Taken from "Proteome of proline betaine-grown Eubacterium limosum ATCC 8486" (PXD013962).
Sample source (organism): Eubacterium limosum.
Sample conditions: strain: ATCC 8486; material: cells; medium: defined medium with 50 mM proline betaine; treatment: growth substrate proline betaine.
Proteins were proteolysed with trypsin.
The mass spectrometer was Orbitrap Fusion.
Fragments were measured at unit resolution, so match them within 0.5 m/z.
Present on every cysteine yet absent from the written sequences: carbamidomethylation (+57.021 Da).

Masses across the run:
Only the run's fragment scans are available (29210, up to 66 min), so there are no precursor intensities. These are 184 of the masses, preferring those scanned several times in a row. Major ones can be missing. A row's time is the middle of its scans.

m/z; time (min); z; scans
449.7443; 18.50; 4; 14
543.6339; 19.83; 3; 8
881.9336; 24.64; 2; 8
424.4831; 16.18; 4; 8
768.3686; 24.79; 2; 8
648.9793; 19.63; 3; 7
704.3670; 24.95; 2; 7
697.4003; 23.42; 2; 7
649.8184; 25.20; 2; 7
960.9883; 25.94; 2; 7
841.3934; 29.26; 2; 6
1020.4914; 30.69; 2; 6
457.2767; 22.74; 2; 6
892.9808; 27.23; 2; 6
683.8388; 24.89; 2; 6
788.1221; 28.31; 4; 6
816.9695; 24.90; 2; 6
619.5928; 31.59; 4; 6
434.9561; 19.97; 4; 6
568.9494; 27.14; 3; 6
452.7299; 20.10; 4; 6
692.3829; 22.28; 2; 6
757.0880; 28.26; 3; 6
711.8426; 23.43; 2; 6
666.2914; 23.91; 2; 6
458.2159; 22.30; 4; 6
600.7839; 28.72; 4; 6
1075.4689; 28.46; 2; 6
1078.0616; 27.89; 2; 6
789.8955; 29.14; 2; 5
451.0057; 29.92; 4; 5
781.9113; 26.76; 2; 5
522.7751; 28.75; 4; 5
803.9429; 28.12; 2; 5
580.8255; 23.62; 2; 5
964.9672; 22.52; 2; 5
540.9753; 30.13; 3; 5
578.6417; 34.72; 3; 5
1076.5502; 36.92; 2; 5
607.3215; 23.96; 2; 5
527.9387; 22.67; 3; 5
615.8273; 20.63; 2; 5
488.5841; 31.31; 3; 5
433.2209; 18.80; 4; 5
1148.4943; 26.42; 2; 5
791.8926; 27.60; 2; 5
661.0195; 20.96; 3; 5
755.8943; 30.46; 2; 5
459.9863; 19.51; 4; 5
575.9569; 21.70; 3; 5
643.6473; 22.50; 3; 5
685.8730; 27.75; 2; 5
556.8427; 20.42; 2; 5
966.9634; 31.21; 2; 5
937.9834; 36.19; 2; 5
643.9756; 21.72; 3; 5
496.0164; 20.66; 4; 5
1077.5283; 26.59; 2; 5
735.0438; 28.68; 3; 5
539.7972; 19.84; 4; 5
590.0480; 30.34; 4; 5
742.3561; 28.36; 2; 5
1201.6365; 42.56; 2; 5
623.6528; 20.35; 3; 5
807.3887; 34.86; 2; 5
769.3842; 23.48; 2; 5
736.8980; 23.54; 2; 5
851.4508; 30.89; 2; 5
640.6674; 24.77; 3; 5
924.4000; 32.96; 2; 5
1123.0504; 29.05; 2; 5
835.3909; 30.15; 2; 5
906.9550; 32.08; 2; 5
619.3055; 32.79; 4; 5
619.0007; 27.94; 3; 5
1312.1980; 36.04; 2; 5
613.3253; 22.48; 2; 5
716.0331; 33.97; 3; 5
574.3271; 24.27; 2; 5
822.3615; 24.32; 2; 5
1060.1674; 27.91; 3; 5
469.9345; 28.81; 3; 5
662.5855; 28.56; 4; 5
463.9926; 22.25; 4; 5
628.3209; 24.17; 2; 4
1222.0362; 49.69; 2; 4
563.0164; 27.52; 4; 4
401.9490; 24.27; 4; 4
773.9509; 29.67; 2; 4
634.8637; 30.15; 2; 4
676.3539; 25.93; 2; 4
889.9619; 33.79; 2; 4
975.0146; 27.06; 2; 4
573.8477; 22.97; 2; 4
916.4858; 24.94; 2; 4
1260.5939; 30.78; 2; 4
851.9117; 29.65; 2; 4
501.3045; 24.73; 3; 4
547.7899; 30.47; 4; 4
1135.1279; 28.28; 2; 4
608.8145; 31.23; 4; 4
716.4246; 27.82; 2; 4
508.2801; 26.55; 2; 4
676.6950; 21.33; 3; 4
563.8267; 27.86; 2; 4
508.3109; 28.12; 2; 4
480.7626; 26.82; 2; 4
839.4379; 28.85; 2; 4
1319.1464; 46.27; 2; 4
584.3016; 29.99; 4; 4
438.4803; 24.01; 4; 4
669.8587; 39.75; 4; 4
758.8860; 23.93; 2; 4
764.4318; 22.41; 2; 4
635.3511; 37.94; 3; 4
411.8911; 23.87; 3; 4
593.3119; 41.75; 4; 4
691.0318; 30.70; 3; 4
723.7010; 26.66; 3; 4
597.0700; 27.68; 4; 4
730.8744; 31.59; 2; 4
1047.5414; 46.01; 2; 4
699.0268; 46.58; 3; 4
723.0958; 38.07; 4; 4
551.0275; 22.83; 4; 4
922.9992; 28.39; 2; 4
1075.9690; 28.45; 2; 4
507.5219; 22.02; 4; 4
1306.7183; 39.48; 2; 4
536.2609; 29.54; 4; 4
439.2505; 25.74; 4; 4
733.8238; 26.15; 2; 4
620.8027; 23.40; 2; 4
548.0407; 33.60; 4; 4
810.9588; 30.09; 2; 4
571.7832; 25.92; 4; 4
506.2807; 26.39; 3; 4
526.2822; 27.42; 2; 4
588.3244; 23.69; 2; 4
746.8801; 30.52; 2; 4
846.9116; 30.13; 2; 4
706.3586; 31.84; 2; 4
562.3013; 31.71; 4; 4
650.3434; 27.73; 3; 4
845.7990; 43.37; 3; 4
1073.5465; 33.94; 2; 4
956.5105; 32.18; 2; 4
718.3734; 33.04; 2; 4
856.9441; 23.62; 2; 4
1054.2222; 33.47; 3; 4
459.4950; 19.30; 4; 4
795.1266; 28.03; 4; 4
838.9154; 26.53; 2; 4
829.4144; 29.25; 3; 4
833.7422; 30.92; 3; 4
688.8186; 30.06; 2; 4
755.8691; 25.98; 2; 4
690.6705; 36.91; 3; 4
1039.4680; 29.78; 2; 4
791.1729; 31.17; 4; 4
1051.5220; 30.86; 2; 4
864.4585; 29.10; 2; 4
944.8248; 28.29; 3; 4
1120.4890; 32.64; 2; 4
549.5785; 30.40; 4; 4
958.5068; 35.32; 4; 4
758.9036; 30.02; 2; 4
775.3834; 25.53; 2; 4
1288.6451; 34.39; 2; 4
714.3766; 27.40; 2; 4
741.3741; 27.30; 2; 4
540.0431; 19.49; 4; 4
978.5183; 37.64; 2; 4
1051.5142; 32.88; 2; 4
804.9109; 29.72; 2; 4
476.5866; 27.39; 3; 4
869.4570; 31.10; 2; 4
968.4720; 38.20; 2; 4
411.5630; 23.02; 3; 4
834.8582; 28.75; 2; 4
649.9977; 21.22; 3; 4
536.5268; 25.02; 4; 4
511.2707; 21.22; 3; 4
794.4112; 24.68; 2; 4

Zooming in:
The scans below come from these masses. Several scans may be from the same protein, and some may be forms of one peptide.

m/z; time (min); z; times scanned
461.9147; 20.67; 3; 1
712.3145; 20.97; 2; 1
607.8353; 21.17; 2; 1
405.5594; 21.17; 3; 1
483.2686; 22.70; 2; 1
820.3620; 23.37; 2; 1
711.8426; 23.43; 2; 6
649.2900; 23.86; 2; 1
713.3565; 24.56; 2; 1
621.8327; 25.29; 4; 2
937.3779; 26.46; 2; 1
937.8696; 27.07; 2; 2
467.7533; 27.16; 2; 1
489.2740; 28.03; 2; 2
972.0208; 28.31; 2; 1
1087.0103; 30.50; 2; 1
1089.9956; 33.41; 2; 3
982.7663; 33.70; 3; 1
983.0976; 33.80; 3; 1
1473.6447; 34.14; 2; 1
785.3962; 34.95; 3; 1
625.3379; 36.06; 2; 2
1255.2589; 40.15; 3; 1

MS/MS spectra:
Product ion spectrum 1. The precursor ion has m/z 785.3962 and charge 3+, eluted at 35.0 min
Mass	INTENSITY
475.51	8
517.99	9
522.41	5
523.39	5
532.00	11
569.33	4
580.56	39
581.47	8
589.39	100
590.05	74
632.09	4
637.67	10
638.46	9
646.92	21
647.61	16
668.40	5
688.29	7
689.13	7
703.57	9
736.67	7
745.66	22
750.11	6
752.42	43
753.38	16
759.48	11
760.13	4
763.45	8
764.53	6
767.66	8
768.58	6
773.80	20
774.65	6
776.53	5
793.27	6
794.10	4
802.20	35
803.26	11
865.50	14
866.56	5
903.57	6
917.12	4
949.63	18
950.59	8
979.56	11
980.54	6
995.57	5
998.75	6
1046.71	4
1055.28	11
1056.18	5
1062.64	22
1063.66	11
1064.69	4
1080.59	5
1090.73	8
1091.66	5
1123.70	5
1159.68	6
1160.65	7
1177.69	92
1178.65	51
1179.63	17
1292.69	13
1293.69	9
Annotation: 522.41 y4, 752.42 y6 +DD, 865.50 y7 +I, 979.56 y8 +N, 1080.59 y9 +T, 1292.69 y11 +DP, 646.92 y11^2, 703.57 y12^2 +I, 763.45 b6, 949.63 b8 +GE, 475.51 b8^2, 1062.64 b9 +I, 532.00 b9^2, 745.66 b13^2, 802.20 b14^2 +I, 917.12 b16^2 +DD, 998.75 b17^2 +Y, 1055.28 b18^2 +I, 1090.73 b19^2 +A, 580.56 b10-H2O^2 or y10-H2O^2, 589.39 y10^2 or b10^2, 1177.69 y10 or b10, 753.38 y6 13C, 866.56 y7 13C, 950.59 b8 13C, 980.54 y8 13C, 1063.66 b9 13C, 1293.69 y11 13C
Top candidate: WVLHNIGEIDPTNIDDYIAR
Confidence: 0.99

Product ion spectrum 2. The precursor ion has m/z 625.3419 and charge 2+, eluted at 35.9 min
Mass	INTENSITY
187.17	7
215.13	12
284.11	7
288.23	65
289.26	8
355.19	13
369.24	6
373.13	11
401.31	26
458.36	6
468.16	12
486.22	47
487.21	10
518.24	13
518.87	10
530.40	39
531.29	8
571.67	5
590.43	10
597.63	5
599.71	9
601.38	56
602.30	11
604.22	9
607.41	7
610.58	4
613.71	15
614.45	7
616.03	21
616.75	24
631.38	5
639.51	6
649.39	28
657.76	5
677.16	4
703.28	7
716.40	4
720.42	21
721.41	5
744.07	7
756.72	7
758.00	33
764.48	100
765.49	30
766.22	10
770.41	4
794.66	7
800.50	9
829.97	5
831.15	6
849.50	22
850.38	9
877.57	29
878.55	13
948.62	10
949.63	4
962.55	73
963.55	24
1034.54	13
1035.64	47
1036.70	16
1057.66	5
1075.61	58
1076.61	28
Annotation: 288.23 y2 +IR, 401.31 y3 +L, 530.40 y4 +E, 601.38 y5 +A, 764.48 y6 +Y, 877.57 y7 +L, 948.62 y8 +A, 1035.64 y9 +S, 215.13 b2 +DV, 373.13 b4 +SA, 486.22 b5 +L, 649.39 b6 +Y, 720.42 b7 +A, 849.50 b8 +E, 962.55 b9 +L, 1075.61 b10 +I, 284.11 b3-H2O, 355.19 b4-H2O, 631.38 b6-H2O, 1057.66 b10-H2O, 187.17 a2, 458.36 a5, 487.21 b5 13C, 531.29 y4 13C, 602.30 y5 13C, 721.41 b7 13C, 765.49 y6 13C, 850.38 b8 13C, 878.55 y7 13C, 949.63 y8 13C, 963.55 b9 13C, 1036.70 y9 13C, 1076.61 b10 13C
Top candidate: DVSALYAELIR
Confidence: 0.99

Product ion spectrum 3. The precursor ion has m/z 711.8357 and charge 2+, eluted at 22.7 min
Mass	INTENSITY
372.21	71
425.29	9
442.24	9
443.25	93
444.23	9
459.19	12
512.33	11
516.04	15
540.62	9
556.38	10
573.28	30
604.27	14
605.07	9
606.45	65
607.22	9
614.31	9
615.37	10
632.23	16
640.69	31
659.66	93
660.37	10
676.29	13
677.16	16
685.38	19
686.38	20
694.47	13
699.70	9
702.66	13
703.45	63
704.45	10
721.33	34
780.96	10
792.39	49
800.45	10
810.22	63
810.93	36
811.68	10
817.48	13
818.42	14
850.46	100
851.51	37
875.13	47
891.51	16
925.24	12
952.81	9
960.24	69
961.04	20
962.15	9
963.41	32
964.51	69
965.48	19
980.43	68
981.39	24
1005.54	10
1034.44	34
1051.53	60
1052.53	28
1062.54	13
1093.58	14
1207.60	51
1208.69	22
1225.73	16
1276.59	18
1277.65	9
Annotation: 372.21 y3 +PQK, 443.25 y4 +A, 606.45 y5 +Y, 850.46 y7 +PF, 964.51 y8 +N, 1093.58 y9 +E, 1207.60 y10 +N, 604.27 y10^2, 459.19 b4, 573.28 b5 +N, 817.48 b7 +PF, 980.43 b8 +Y, 1051.53 b9 +A, 1276.59 b11 +PQ, 425.29 y4-H2O, 442.24 b4-NH3, 963.41 b8-NH3, 1034.44 b9-NH3, 444.23 y4 13C, 851.51 y7 13C, 965.48 y8 13C, 981.39 b8 13C, 1052.53 b9 13C, 1208.69 y10 13C, 1277.65 b11 13C
Top candidate: SQNENPFYAPQK
Confidence: 0.99

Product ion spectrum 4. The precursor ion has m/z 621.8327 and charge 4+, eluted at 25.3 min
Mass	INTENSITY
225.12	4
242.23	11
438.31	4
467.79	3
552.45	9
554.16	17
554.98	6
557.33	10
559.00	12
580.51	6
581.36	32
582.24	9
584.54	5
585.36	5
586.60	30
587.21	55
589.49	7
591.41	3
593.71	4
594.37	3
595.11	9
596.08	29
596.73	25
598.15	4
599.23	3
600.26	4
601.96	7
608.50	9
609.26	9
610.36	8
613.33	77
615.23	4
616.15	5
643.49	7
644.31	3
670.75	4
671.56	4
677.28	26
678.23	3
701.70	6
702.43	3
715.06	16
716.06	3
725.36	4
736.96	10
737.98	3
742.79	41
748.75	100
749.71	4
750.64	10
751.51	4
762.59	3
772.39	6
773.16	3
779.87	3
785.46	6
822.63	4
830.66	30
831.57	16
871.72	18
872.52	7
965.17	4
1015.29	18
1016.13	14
Annotation: 586.60 y5, 559.00 y10^2, 608.50 y11^2 +V, 701.70 y12^2 +W, 736.96 y13^2 +A, 772.39 y14^2 +A, 871.72 y16^2 +PT, 581.36 y16^3, 1015.29 y19^2 +TGE, 677.28 y19^3, 715.06 y20^3 +I, 748.75 y21^3 +T, 242.23 b2 +IQ, 557.33 b5 +TIT, 438.31 b4-H2O
Top candidate: IQTITGEPTAAWVGETDKKPVSR
Confidence: 0.99

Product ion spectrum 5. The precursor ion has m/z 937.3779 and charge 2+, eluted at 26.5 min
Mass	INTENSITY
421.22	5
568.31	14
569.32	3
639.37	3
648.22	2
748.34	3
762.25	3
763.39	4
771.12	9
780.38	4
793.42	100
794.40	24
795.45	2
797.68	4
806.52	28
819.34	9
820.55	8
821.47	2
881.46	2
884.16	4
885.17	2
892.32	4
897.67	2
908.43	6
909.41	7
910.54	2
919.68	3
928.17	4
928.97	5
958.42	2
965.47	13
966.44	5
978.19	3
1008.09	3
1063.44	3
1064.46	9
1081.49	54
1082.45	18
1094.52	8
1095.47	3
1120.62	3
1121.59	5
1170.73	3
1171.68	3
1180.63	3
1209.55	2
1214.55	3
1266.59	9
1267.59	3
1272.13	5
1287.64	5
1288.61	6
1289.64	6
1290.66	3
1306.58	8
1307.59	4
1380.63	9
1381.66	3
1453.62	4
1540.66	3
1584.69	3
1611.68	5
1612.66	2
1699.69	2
Annotation: 421.22 y3 +MDR, 568.31 y4 +F, 639.37 y5 +A, 793.42 y7 +PG, 908.43 y8 +D, 965.47 y9 +G, 1094.52 y10 +E, 1209.55 y11 +D, 1266.59 y12 +G, 1380.63 y13 +N, 1540.66 y14 +C, 771.12 y14^2, 1611.68 y15 +A, 806.52 y15^2, 780.38 b7, 909.41 b8 +E, 966.44 b9 +G, 1081.49 b10 +D, 1306.58 b13 +PGA, 1453.62 b14 +F, 1584.69 b15 +M, 1699.69 b16 +D, 648.22 b6-NH3, 762.25 b7-H2O, 763.39 b7-NH3, 892.32 b8-NH3, 1063.44 b10-H2O, 1064.46 b10-NH3, 1288.61 b13-H2O, 881.46 a8, 569.32 y4 13C, 794.40 y7 13C, 910.54 b8 13C, 1082.45 b10 13C, 1095.47 y10 13C, 1267.59 y12 13C, 1307.59 b13 13C, 1381.66 y13 13C, 1612.66 y15 13C
Top candidate: YVACNGDEGDPGAFMDR
Confidence: 0.99

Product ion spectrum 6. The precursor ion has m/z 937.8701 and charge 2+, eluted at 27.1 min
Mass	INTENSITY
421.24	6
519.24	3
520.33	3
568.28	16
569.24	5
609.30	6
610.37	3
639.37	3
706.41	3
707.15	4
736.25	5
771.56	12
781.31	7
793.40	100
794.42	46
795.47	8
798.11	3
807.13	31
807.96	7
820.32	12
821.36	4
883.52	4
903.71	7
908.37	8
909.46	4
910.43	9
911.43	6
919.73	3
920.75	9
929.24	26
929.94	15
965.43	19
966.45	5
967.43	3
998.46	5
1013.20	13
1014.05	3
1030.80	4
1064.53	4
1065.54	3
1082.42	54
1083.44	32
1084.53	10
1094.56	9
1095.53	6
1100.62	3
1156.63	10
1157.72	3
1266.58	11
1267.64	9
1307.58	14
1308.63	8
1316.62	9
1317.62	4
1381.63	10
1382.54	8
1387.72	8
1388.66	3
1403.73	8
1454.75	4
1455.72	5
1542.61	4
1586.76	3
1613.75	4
Relative to scan 5, the neutral mass is about 0.98 Da heavier. The peaks in common include scan 5's y4, y5, y7, y8, y9, y10, y12 and y14^2.
Annotation: 421.24 y3 +MDR, 568.28 y4 +F, 639.37 y5 +A, 793.40 y7 +PG, 908.37 y8 +D, 965.43 y9 +G, 1094.56 y10 +E, 1266.58 y12 +GD, 1381.63 y13 +N(deam), 771.56 y14^2 +C, 807.13 y15^2 +A, 609.30 b5, 781.31 b7 +GD, 910.43 b8 +E, 967.43 b9 +G, 1082.42 b10 +D, 1307.58 b13 +PGA, 1454.75 b14 +F, 1064.53 b10-H2O, 929.24 precursor-H2O^2, 569.24 y4 13C, 610.37 b5 13C, 794.42 y7 13C, 909.46 y8 13C, 911.43 b8 13C, 966.45 y9 13C, 1083.44 b10 13C, 1095.53 y10 13C, 1267.64 y12 13C, 1308.63 b13 13C, 1382.54 y13 13C, 1455.72 b14 13C
Top candidate: YVACN(deam)GDEGDPGAFMDR
Confidence: 0.98

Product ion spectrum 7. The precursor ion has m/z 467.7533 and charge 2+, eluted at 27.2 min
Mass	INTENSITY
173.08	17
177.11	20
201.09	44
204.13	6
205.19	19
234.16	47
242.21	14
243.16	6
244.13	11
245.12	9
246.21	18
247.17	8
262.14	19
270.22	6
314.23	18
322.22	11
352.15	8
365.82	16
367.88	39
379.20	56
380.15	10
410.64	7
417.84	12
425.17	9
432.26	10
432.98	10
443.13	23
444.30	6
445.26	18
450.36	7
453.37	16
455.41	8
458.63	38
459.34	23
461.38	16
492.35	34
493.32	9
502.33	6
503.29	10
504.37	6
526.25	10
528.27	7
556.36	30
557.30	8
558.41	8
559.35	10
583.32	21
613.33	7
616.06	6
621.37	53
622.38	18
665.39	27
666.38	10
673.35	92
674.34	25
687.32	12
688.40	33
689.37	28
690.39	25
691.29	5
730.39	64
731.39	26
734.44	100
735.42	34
Annotation: 322.22 y2 +FR, 379.20 y3 +G, 492.35 y4 +L, 621.37 y5 +E, 734.44 y6 +I, 367.88 y6^2, 432.26 y7^2 +E, 201.09 b2 +AE, 314.23 b3 +I, 556.36 b5 +EL, 613.33 b6 +G, 425.17 b4-H2O, 173.08 a2, 528.27 a5, 458.63 precursor-H2O^2, 380.15 y3 13C, 493.32 y4 13C, 557.30 b5 13C, 622.38 y5 13C, 735.42 y6 13C
Top candidate: AEIELGFR
Confidence: 0.99

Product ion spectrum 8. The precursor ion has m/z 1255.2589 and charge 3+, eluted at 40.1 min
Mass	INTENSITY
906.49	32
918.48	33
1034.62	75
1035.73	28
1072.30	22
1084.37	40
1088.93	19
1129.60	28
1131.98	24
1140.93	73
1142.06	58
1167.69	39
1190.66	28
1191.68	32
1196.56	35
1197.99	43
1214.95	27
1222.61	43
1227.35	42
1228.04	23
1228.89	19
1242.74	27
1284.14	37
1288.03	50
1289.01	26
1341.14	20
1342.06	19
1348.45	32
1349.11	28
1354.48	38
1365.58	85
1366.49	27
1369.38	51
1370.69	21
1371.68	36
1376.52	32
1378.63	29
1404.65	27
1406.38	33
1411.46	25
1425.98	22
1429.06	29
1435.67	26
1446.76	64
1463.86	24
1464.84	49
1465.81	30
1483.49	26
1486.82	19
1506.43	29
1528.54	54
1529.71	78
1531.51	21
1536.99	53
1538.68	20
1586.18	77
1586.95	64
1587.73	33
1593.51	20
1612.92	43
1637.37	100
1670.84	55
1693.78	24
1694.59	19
Annotation: -
Top candidate: none found

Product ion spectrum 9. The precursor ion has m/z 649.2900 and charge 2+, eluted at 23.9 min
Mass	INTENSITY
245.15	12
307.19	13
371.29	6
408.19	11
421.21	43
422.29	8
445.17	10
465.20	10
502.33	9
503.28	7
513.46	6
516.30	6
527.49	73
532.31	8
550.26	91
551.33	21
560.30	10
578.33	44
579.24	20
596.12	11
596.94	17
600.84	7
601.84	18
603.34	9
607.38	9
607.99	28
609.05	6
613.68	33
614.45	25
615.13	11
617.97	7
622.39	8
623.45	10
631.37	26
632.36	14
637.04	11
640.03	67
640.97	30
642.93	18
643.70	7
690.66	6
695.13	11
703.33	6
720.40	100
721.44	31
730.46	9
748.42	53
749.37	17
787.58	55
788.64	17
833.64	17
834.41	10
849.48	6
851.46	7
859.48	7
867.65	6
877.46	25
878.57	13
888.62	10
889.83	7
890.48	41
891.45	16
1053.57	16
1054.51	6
Annotation: 307.19 y2 +CK, 421.21 y3 +N, 550.26 y4 +E, 720.40 y6 +AV, 890.48 y8 +GL, 1053.57 y9 +Y, 527.49 y9^2, 245.15 b2 +DE, 408.19 b3 +Y, 465.20 b4 +G, 578.33 b5 +L, 748.42 b7 +AV, 877.46 b8 +E, 532.31 y4-H2O, 703.33 y6-NH3, 560.30 b5-H2O, 730.46 b7-H2O, 859.48 b8-H2O, 849.48 a8, 631.37 b6-H2O or y5-H2O, 640.03 precursor-H2O^2, 422.29 y3 13C, 551.33 y4 13C, 579.24 b5 13C, 721.44 y6 13C, 749.37 b7 13C, 878.57 b8 13C, 891.45 y8 13C, 1054.51 y9 13C
Top candidate: DEYGLAVENCK
Confidence: 0.99

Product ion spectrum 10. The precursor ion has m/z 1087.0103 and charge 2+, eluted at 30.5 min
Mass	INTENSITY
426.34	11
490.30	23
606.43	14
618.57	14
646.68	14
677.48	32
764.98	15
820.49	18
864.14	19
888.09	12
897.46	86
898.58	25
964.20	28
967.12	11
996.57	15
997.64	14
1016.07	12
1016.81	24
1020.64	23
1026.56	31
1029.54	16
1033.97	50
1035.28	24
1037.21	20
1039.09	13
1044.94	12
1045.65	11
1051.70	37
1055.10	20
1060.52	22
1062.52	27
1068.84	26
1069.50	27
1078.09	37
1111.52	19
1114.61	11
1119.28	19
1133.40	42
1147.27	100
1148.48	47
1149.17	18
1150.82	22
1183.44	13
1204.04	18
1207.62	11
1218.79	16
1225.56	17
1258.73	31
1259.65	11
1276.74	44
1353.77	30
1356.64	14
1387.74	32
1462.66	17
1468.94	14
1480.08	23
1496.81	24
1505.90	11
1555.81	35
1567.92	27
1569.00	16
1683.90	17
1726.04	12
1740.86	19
Annotation: 606.43 y5, 897.46 y8 +GYA, 1111.52 y10 +TI, 1225.56 y11 +N, 1353.77 y13 +GA, 1555.81 y15 +SD, 1683.90 y17 +GA, 1016.07 y20^2 +YLA, 1051.70 y21^2 +A, 490.30 b5, 618.57 b7 +GA, 820.49 b9 +SD, 1062.52 b12 +GAN, 1276.74 b14 +TI, 1496.81 b16 +GY, 1567.92 b17 +A, 1045.65 b12-NH3, 1258.73 b14-H2O, 677.48 y6 or y13^2, 1078.09 precursor-H2O^2, 898.58 y8 13C, 1569.00 b17 13C
Top candidate: AAYLAGASDGANTIGYAGDWTK
Confidence: 0.99

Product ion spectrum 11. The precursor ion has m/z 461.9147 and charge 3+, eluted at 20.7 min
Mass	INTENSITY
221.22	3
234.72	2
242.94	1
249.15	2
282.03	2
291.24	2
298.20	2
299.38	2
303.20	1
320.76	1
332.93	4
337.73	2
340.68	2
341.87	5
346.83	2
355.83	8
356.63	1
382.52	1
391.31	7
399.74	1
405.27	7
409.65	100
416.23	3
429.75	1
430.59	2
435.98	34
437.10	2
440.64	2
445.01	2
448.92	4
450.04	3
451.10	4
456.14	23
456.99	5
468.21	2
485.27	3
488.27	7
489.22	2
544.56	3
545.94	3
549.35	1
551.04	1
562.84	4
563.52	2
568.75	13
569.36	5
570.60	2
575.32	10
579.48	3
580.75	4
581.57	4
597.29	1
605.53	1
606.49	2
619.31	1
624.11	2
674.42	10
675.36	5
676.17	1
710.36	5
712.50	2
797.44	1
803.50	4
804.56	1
Annotation: 391.31 y3 +MIK, 488.27 y4 +P, 575.32 y5 +S, 674.42 y6 +V, 803.50 y7 +E, 468.21 b4, 710.36 b6 +IE, 355.83 b6^2, 405.27 b7^2 +V, 448.92 b8^2 +S, 562.84 b10^2 +PM, 249.15 b2-NH3, 456.14 precursor-H2O^3, 489.22 y4 13C, 675.36 y6 13C, 804.56 y7 13C
Top candidate: HKSDIEVSPMIK
Confidence: 0.99

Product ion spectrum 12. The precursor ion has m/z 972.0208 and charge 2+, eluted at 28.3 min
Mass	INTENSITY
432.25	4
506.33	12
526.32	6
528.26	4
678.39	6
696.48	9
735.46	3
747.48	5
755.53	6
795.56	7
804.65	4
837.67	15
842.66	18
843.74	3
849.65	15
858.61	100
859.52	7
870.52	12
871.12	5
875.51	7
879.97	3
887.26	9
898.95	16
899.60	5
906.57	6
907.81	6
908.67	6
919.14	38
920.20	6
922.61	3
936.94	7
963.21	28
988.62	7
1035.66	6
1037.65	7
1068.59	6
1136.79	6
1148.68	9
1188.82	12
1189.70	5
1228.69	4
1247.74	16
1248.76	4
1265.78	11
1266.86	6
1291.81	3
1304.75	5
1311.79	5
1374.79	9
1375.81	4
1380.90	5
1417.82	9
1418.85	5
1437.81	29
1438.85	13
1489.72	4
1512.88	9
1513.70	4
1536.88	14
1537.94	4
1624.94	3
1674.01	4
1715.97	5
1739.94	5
Annotation: 432.25 y4, 747.48 y7 +DTV, 875.51 y8 +K, 988.62 y9 +I, 1188.82 y11 +SI, 1374.79 y13 +AD, 1489.72 y14 +D, 1715.97 y16 +PE, 858.61 y16^2, 922.61 y17^2 +K, 755.53 b7, 842.66 b8 +S, 1068.59 b10 +II, 1311.79 b12 +KD, 1624.94 b15 +TVL, 1739.94 b16 +D, 870.52 b16^2, 898.95 b17^2 +G, 849.65 y16-H2O^2, 963.21 precursor-H2O^2, 843.74 b8 13C, 1189.70 y11 13C, 1375.81 y13 13C
Top candidate: VKPEDADSIIKDTVLDGK
Confidence: 0.99

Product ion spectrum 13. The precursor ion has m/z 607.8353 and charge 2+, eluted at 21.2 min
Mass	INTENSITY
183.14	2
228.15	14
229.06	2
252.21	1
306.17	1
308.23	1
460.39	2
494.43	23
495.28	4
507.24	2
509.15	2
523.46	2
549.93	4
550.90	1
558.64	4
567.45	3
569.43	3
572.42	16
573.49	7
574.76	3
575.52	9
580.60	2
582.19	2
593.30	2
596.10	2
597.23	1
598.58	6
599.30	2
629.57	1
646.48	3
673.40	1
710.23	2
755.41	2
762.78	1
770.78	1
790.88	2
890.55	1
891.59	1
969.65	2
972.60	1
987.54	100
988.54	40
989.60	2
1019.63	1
Against scan 12, the neutral mass is about 728.37 Da lighter. The peaks in common include scan 12's b7. Moved by the same mass, divided by the ion's charge: that scan's y11 to 460.39 (y4 here), y13 to 646.48 (y6 here), y16 to 987.54 (y9 here), y16^2 to 494.43 (y9^2 here), y17^2 to 558.64 (y10^2 here).
Annotation: 460.39 y4, 575.52 y5 +D, 646.48 y6 +A, 987.54 y9 +PED, 494.43 y9^2, 558.64 y10^2 +K, 228.15 b2 +VK, 569.43 b5 +PED, 755.41 b7 +AD, 988.54 y9 13C
Top candidate: VKPEDADSIIK
Confidence: 0.99

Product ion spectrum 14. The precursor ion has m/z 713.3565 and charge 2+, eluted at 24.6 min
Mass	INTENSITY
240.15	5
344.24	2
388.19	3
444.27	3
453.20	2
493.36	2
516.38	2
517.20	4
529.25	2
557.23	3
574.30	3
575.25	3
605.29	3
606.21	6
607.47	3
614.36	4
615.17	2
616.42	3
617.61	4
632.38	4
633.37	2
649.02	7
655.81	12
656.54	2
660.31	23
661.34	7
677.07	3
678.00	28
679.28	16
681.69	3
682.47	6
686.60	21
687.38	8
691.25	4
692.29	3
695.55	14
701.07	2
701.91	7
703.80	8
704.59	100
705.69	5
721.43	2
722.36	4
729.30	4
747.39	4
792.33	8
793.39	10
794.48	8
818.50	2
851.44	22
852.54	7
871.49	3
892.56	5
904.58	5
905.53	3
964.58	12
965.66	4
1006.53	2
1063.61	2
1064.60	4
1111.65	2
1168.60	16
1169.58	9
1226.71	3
Annotation: 493.36 y5, 679.28 y7 +SV, 851.44 y9 +GD, 964.58 y10 +L, 1111.65 y11 +F, 1168.60 y12 +G, 632.38 b6, 747.39 b7 +D, 1064.60 b10 +SVM, 344.24 y4-H2O, 574.30 y6-H2O, 240.15 b2-H2O, 444.27 b4-H2O, 557.23 b5-H2O, 614.36 b6-H2O, 729.30 b7-H2O, 704.59 precursor-H2O^2, 633.37 b6 13C, 852.54 y9 13C, 965.66 y10 13C, 1169.58 y12 13C
Top candidate: EKGFLGDSVMGTGK
Confidence: 0.99

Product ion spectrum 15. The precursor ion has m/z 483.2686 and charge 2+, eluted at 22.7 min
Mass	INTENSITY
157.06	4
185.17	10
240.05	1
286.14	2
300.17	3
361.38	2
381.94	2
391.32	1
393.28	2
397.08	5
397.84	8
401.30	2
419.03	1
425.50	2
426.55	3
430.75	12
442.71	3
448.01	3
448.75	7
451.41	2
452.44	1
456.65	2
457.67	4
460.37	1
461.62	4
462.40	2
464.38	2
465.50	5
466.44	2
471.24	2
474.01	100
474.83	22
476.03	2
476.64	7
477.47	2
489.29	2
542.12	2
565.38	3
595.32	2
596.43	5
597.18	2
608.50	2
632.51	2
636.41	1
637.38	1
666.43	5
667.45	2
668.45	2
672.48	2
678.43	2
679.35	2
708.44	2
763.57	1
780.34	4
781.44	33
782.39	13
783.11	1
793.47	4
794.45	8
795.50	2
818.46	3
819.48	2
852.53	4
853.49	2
Annotation: 565.38 y5, 666.43 y6 +T, 781.44 y7 +D, 852.53 y8 +A, 185.17 b2 +LA, 300.17 b3 +D, 819.48 b8, 474.01 precursor-H2O^2, 667.45 y6 13C, 782.39 y7 13C, 853.49 y8 13C
Top candidate: LADTTAFVK
Confidence: 0.99

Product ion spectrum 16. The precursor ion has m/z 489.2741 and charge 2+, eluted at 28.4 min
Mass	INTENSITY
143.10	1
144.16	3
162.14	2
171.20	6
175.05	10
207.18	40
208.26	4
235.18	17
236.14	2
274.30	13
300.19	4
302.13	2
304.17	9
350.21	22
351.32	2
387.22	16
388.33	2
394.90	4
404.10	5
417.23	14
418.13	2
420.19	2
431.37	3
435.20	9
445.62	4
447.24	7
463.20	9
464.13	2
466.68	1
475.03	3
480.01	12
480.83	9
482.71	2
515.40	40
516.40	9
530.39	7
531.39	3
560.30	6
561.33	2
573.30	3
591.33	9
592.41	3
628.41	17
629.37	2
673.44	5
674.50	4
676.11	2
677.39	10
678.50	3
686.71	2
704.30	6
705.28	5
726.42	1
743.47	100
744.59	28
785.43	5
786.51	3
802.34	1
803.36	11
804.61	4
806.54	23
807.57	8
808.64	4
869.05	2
Annotation: 175.05 y1 +R, 274.30 y2 +V, 387.22 y3 +I, 515.40 y4 +Q, 628.41 y5 +I, 743.47 y6 +D, 235.18 b2 +SF, 350.21 b3 +D, 463.20 b4 +I, 591.33 b5 +Q, 704.30 b6 +I, 803.36 b7 +V, 573.30 b5-H2O, 785.43 b7-H2O, 207.18 a2, 435.20 a4, 351.32 b3 13C, 388.33 y3 13C, 464.13 b4 13C, 516.40 y4 13C, 592.41 b5 13C, 629.37 y5 13C, 744.59 y6 13C
Top candidate: SFDIQIVR
Confidence: 0.99

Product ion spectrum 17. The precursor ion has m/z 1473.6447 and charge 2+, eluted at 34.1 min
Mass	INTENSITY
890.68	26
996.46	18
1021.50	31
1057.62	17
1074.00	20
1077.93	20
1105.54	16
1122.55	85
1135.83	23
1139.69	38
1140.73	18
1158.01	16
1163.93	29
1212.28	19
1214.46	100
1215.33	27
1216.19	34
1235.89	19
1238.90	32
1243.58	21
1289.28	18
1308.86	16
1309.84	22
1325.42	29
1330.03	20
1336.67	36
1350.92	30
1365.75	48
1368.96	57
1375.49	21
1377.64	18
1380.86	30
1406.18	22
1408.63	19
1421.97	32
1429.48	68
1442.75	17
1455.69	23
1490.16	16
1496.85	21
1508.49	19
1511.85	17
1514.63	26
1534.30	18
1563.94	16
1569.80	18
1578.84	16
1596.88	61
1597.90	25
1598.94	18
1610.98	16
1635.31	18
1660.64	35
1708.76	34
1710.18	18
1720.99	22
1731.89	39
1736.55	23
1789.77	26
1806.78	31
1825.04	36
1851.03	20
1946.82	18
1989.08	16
Annotation: 890.68 y8, 1021.50 y9 +M, 1122.55 y10 +T, 1235.89 y11 +I, 1336.67 y12 +T, 1596.88 y14 +PY, 1216.19 y23^2, 1610.98 b15, 1825.04 b17 +TI, 1105.54 y10-NH3, 1578.84 y14-H2O, 1597.90 y14 13C
Top candidate: SLEWQN(deam)GSDTGSSPYTITMSSDEDPLK
Confidence: 0.80
Other candidates: SLEWQ(deam)NGSDTGSSPYTITMSSDEDPLK, probability 0.05

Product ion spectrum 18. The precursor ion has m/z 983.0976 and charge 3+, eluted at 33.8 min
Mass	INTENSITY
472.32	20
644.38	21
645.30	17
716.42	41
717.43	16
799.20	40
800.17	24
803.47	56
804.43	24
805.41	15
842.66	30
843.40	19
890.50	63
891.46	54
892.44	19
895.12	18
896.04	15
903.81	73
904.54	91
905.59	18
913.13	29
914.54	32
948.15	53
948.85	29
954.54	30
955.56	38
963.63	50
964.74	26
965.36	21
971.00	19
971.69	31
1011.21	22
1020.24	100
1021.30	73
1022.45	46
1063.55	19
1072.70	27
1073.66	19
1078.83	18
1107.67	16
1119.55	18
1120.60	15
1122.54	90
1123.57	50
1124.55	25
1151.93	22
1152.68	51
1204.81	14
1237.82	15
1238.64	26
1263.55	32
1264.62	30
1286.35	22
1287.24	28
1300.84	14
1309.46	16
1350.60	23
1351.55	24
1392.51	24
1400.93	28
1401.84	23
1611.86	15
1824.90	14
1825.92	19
Annotation: 472.32 y4, 716.42 y6 +DE, 803.47 y7 +S, 890.50 y8 +S, 1122.54 y10 +TM, 799.20 y14^2, 842.66 y15^2 +S, 914.54 y17^2 +GS, 965.36 y18^2 +T, 1151.93 y22^2, 1309.46 y24^2 +WQ, 644.38 b5, 1119.55 b10, 1263.55 b12 +GS, 1350.60 b13 +S, 1824.90 b17, 913.13 b17^2, 963.63 b18^2 +T, 1072.70 b20^2 +MS, 1400.93 b26^2, 954.54 b18-H2O^2, 1020.24 b19-H2O^2, 1063.55 b20-H2O^2, 717.43 y6 13C, 804.43 y7 13C, 1120.60 b10 13C, 1123.57 y10 13C, 1264.62 b12 13C, 1351.55 b13 13C, 1825.92 b17 13C
Top candidate: SLEWQN(deam)GSDTGSSPYTITMSSDEDPLK as its M+1 isotope
Confidence: 0.85

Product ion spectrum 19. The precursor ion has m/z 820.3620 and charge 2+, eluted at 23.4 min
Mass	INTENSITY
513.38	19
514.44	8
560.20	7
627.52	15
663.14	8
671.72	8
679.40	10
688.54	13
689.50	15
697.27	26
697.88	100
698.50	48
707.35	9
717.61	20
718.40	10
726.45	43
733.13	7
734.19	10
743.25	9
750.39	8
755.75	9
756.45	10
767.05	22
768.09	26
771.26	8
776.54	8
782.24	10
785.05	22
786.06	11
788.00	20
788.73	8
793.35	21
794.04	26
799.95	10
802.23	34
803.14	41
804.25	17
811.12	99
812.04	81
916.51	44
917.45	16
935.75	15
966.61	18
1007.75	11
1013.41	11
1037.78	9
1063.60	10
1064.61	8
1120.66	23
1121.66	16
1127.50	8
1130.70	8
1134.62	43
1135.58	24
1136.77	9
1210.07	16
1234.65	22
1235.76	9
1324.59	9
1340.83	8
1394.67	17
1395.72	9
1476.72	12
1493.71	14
Annotation: 513.38 y5, 627.52 y6 +N, 756.45 y7 +E, 916.51 y8 +C, 1063.60 y9 +F, 1120.66 y10 +G, 1234.65 y11 +N, 1394.67 y12 +C, 697.88 y12^2, 726.45 y13^2 +G, 1013.41 b9, 1127.50 b10 +N, 1493.71 b14, 560.20 b6-NH3, 707.35 b7-NH3, 1476.72 b14-NH3, 811.12 precursor-H2O^2, 514.44 y5 13C, 917.45 y8 13C, 1064.61 y9 13C, 1121.66 y10 13C, 1235.76 y11 13C, 1395.72 y12 13C
Top candidate: STGCNGFCENGPIVK
Confidence: 0.99

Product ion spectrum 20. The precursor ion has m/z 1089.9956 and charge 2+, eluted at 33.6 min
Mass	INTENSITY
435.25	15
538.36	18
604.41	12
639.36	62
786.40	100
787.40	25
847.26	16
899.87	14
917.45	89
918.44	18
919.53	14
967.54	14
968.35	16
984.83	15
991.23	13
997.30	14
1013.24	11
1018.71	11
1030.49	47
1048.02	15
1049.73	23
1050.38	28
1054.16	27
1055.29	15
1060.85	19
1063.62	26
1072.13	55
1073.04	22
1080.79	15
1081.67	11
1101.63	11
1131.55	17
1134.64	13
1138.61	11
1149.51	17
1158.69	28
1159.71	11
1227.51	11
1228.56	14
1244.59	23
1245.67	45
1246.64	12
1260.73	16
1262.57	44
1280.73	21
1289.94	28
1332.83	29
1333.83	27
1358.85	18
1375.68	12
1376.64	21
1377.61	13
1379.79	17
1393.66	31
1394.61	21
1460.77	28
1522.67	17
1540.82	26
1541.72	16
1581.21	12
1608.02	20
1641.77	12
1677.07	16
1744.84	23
Annotation: 538.36 y4, 639.36 y5 +T, 786.40 y6 +F, 917.45 y7 +M, 1030.49 y8 +L, 1101.63 y9 +A, 1158.69 y10 +G, 1245.67 y11 +S, 1332.83 y12 +S, 1460.77 y13 +Q, 1677.07 y15 +TD, 967.54 y17^2 +EQ, 604.41 b5, 847.26 b7 +DQ, 1149.51 b11, 1262.57 b12 +L, 1393.66 b13 +M, 1540.82 b14 +F, 1641.77 b15 +T, 1228.56 y11-NH3, 1131.55 b11-H2O, 1244.59 b12-H2O, 1375.68 b13-H2O, 1376.64 b13-NH3, 1522.67 b14-H2O, 787.40 y6 13C, 918.44 y7 13C, 1159.71 y10 13C, 1246.64 y11 13C, 1333.83 y12 13C, 1377.61 b13-NH3 13C, 1394.61 b13 13C, 1541.72 b14 13C
Top candidate: NMEQTDQSSGALMFTSYIR
Confidence: 0.99

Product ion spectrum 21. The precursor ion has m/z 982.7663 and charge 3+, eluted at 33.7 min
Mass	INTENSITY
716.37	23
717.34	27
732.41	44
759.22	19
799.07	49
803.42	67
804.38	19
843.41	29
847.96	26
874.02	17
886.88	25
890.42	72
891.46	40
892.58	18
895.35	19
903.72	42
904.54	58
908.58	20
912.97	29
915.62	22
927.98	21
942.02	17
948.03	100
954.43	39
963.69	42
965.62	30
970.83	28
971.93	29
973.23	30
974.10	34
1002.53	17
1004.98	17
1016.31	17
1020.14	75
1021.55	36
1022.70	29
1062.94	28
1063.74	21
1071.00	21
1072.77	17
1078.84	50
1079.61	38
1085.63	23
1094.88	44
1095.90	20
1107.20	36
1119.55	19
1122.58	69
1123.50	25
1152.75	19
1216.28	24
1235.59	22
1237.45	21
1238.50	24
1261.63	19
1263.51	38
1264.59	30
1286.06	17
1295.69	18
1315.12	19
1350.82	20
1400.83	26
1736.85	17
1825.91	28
Annotation: 716.37 y6, 803.42 y7 +S, 890.42 y8 +S, 1021.55 y9 +M, 1122.58 y10 +T, 1235.59 y11 +I, 799.07 y14^2 +PYT, 1094.88 y21^2, 1216.28 y23^2 +QN(deam), 1119.55 b10, 1263.51 b12 +GS, 912.97 b17^2, 963.69 b18^2 +T, 1072.77 b20^2 +MS, 1295.69 b24^2, 1400.83 b26^2 +PL, 1085.63 y21-H2O^2, 954.43 b18-H2O^2, 1020.14 b19-H2O^2, 1107.20 b21-H2O^2, 804.38 y7 13C, 891.46 y8 13C, 1123.50 y10 13C, 1264.59 b12 13C
Top candidate: SLEWQN(deam)GSDTGSSPYTITMSSDEDPLK
Confidence: 0.70

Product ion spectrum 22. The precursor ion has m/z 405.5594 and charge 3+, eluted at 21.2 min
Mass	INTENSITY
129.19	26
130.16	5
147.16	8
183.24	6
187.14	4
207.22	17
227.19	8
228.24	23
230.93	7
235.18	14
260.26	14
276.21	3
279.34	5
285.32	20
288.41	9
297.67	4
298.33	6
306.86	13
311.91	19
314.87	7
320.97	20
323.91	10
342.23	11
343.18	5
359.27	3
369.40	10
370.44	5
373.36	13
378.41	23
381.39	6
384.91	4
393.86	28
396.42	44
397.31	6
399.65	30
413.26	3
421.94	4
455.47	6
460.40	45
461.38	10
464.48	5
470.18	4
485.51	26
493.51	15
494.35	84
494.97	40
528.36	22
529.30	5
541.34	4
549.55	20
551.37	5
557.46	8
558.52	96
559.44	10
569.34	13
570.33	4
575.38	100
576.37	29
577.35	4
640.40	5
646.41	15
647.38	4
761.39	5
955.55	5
The same neutral mass as scan 13, at another charge and at about the same time. Shared peaks include that scan's b2, b5, y4, y5, y6, y9^2 and y10^2.
Annotation: 147.16 y1 +K, 260.26 y2 +I, 373.36 y3 +I, 460.40 y4 +S, 575.38 y5 +D, 288.41 y5^2, 646.41 y6 +A, 323.91 y6^2, 761.39 y7 +D, 381.39 y7^2, 494.35 y9^2 +PE, 558.52 y10^2 +K, 228.24 b2 +VK, 569.34 b5 +PED, 285.32 b5^2, 640.40 b6 +A, 320.97 b6^2, 378.41 b7^2 +D, 421.94 b8^2 +S, 955.55 b9 +I, 129.19 y1-H2O, 485.51 y9-H2O^2, 549.55 y10-H2O^2, 551.37 b5-H2O, 276.21 b5-H2O^2, 311.91 b6-H2O^2, 369.40 b7-H2O^2, 399.65 precursor-H2O^3, 461.38 y4 13C, 570.33 b5 13C, 576.37 y5 13C, 647.38 y6 13C
Top candidate: VKPEDADSIIK
Confidence: 0.99

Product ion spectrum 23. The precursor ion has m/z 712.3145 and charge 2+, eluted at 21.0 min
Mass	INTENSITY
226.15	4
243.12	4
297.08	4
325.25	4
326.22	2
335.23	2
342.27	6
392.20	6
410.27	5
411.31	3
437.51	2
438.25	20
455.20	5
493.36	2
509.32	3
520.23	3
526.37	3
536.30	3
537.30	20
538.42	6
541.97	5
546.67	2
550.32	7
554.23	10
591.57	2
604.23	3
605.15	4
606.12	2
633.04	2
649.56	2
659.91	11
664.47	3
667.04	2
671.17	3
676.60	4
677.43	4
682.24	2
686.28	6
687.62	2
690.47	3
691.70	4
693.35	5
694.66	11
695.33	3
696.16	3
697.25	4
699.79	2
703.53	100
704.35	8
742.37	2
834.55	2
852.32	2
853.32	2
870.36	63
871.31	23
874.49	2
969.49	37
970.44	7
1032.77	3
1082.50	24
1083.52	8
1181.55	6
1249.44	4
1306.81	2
Annotation: 335.23 y2 +CR, 392.20 y3 +G, 493.36 y4 +T, 550.32 y5 +G, 870.36 y7 +CC, 969.49 y8 +V, 1082.50 y9 +L, 541.97 y9^2, 1181.55 y10 +V, 243.12 b2 +QN, 342.27 b3 +V, 455.20 b4 +L, 554.23 b5 +V, 874.49 b7 +CC, 1249.44 b11, 693.35 y6-NH3, 852.32 y7-H2O, 226.15 b2-NH3, 325.25 b3-NH3, 438.25 b4-NH3, 536.30 b5-H2O, 537.30 b5-NH3, 526.37 a5, 703.53 precursor-H2O^2, 538.42 b5-NH3 13C, 871.31 y7 13C, 970.44 y8 13C, 1083.52 y9 13C
Top candidate: QNVLVCCGTGCR
Confidence: 0.99

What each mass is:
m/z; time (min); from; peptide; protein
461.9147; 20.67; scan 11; HKSDIEVSPMIK; NADH dehydrogenase (A0AAC9W4I4)
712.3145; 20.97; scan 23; QNVLVCCGTGCR; NADH dehydrogenase (A0AAC9W4I4)
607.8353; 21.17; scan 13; VKPEDADSIIK; NADH dehydrogenase (A0AAC9W4I4)
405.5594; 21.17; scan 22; VKPEDADSIIK; NADH dehydrogenase (A0AAC9W4I4)
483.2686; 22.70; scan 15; LADTTAFVK; Major capsid protein (A0AAC9QUS4)
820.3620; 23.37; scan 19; STGCNGFCENGPIVK; NADH dehydrogenase (A0AAC9W4I4)
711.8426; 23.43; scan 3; SQNENPFYAPQK; NADH dehydrogenase (A0AAC9W4I4)
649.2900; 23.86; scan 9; DEYGLAVENCK; NADH dehydrogenase (A0AAC9W4I4)
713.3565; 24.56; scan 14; EKGFLGDSVMGTGK; NADH dehydrogenase (A0AAC9W4I4)
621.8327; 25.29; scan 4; IQTITGEPTAAWVGETDKKPVSR; Major capsid protein (A0AAC9QUS4)
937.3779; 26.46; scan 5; YVACNGDEGDPGAFMDR; NADH dehydrogenase (A0AAC9W4I4)
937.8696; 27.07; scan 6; YVACN(deam)GDEGDPGAFMDR; NADH dehydrogenase (A0AAC9W4I4)
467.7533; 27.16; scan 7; AEIELGFR; Major capsid protein (A0AAC9QUS4)
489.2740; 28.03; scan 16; SFDIQIVR; NADH dehydrogenase (A0AAC9W4I4)
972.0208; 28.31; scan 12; VKPEDADSIIKDTVLDGK; NADH dehydrogenase (A0AAC9W4I4)
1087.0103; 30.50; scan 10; AAYLAGASDGANTIGYAGDWTK; Major capsid protein (A0AAC9QUS4)
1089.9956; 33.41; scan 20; NMEQTDQSSGALMFTSYIR; Chitobiase/beta-hexosaminidase C-terminal domain-containing protein (A0AAC9QVM3)
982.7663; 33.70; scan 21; SLEWQN(deam)GSDTGSSPYTITMSSDEDPLK (uncertain); Chitobiase/beta-hexosaminidase C-terminal domain-containing protein (A0AAC9QVM3), if the peptide is right
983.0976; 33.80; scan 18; SLEWQN(deam)GSDTGSSPYTITMSSDEDPLK as its M+1 isotope; Chitobiase/beta-hexosaminidase C-terminal domain-containing protein (A0AAC9QVM3)
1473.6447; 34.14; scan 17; SLEWQN(deam)GSDTGSSPYTITMSSDEDPLK (site uncertain); Chitobiase/beta-hexosaminidase C-terminal domain-containing protein (A0AAC9QVM3)
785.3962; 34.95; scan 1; WVLHNIGEIDPTNIDDYIAR; NADH dehydrogenase (A0AAC9W4I4)
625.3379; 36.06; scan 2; DVSALYAELIR; Major capsid protein (A0AAC9QUS4)
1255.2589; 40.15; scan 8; unlabelled; -

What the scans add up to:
- Scans 1, 3, 5, 6, 9, 11, 12, 13, 14, 16, 19, 22 and 23: 11 peptides of NADH dehydrogenase (B2M23_16040, A0AAC9W4I4). These scans cover residues 3-14, 32-58, 69-86, 103-114, 116-135, 187-203, 235-245 and 253-274 of its 599 residues.
- Scans 2, 4, 7, 10 and 15: 5 peptides of Major capsid protein (B2M23_00015, A0AAC9QUS4). These scans cover residues 48-70, 96-106, 211-232 and 270-286 of its 292 residues.
- Scans 17, 18 and 20: 2 peptides of Chitobiase/beta-hexosaminidase C-terminal domain-containing protein (B2M23_13975, A0AAC9QVM3). These scans cover residues 106-124 and 141-167 of its 210 residues. Scan 21 may belong here too.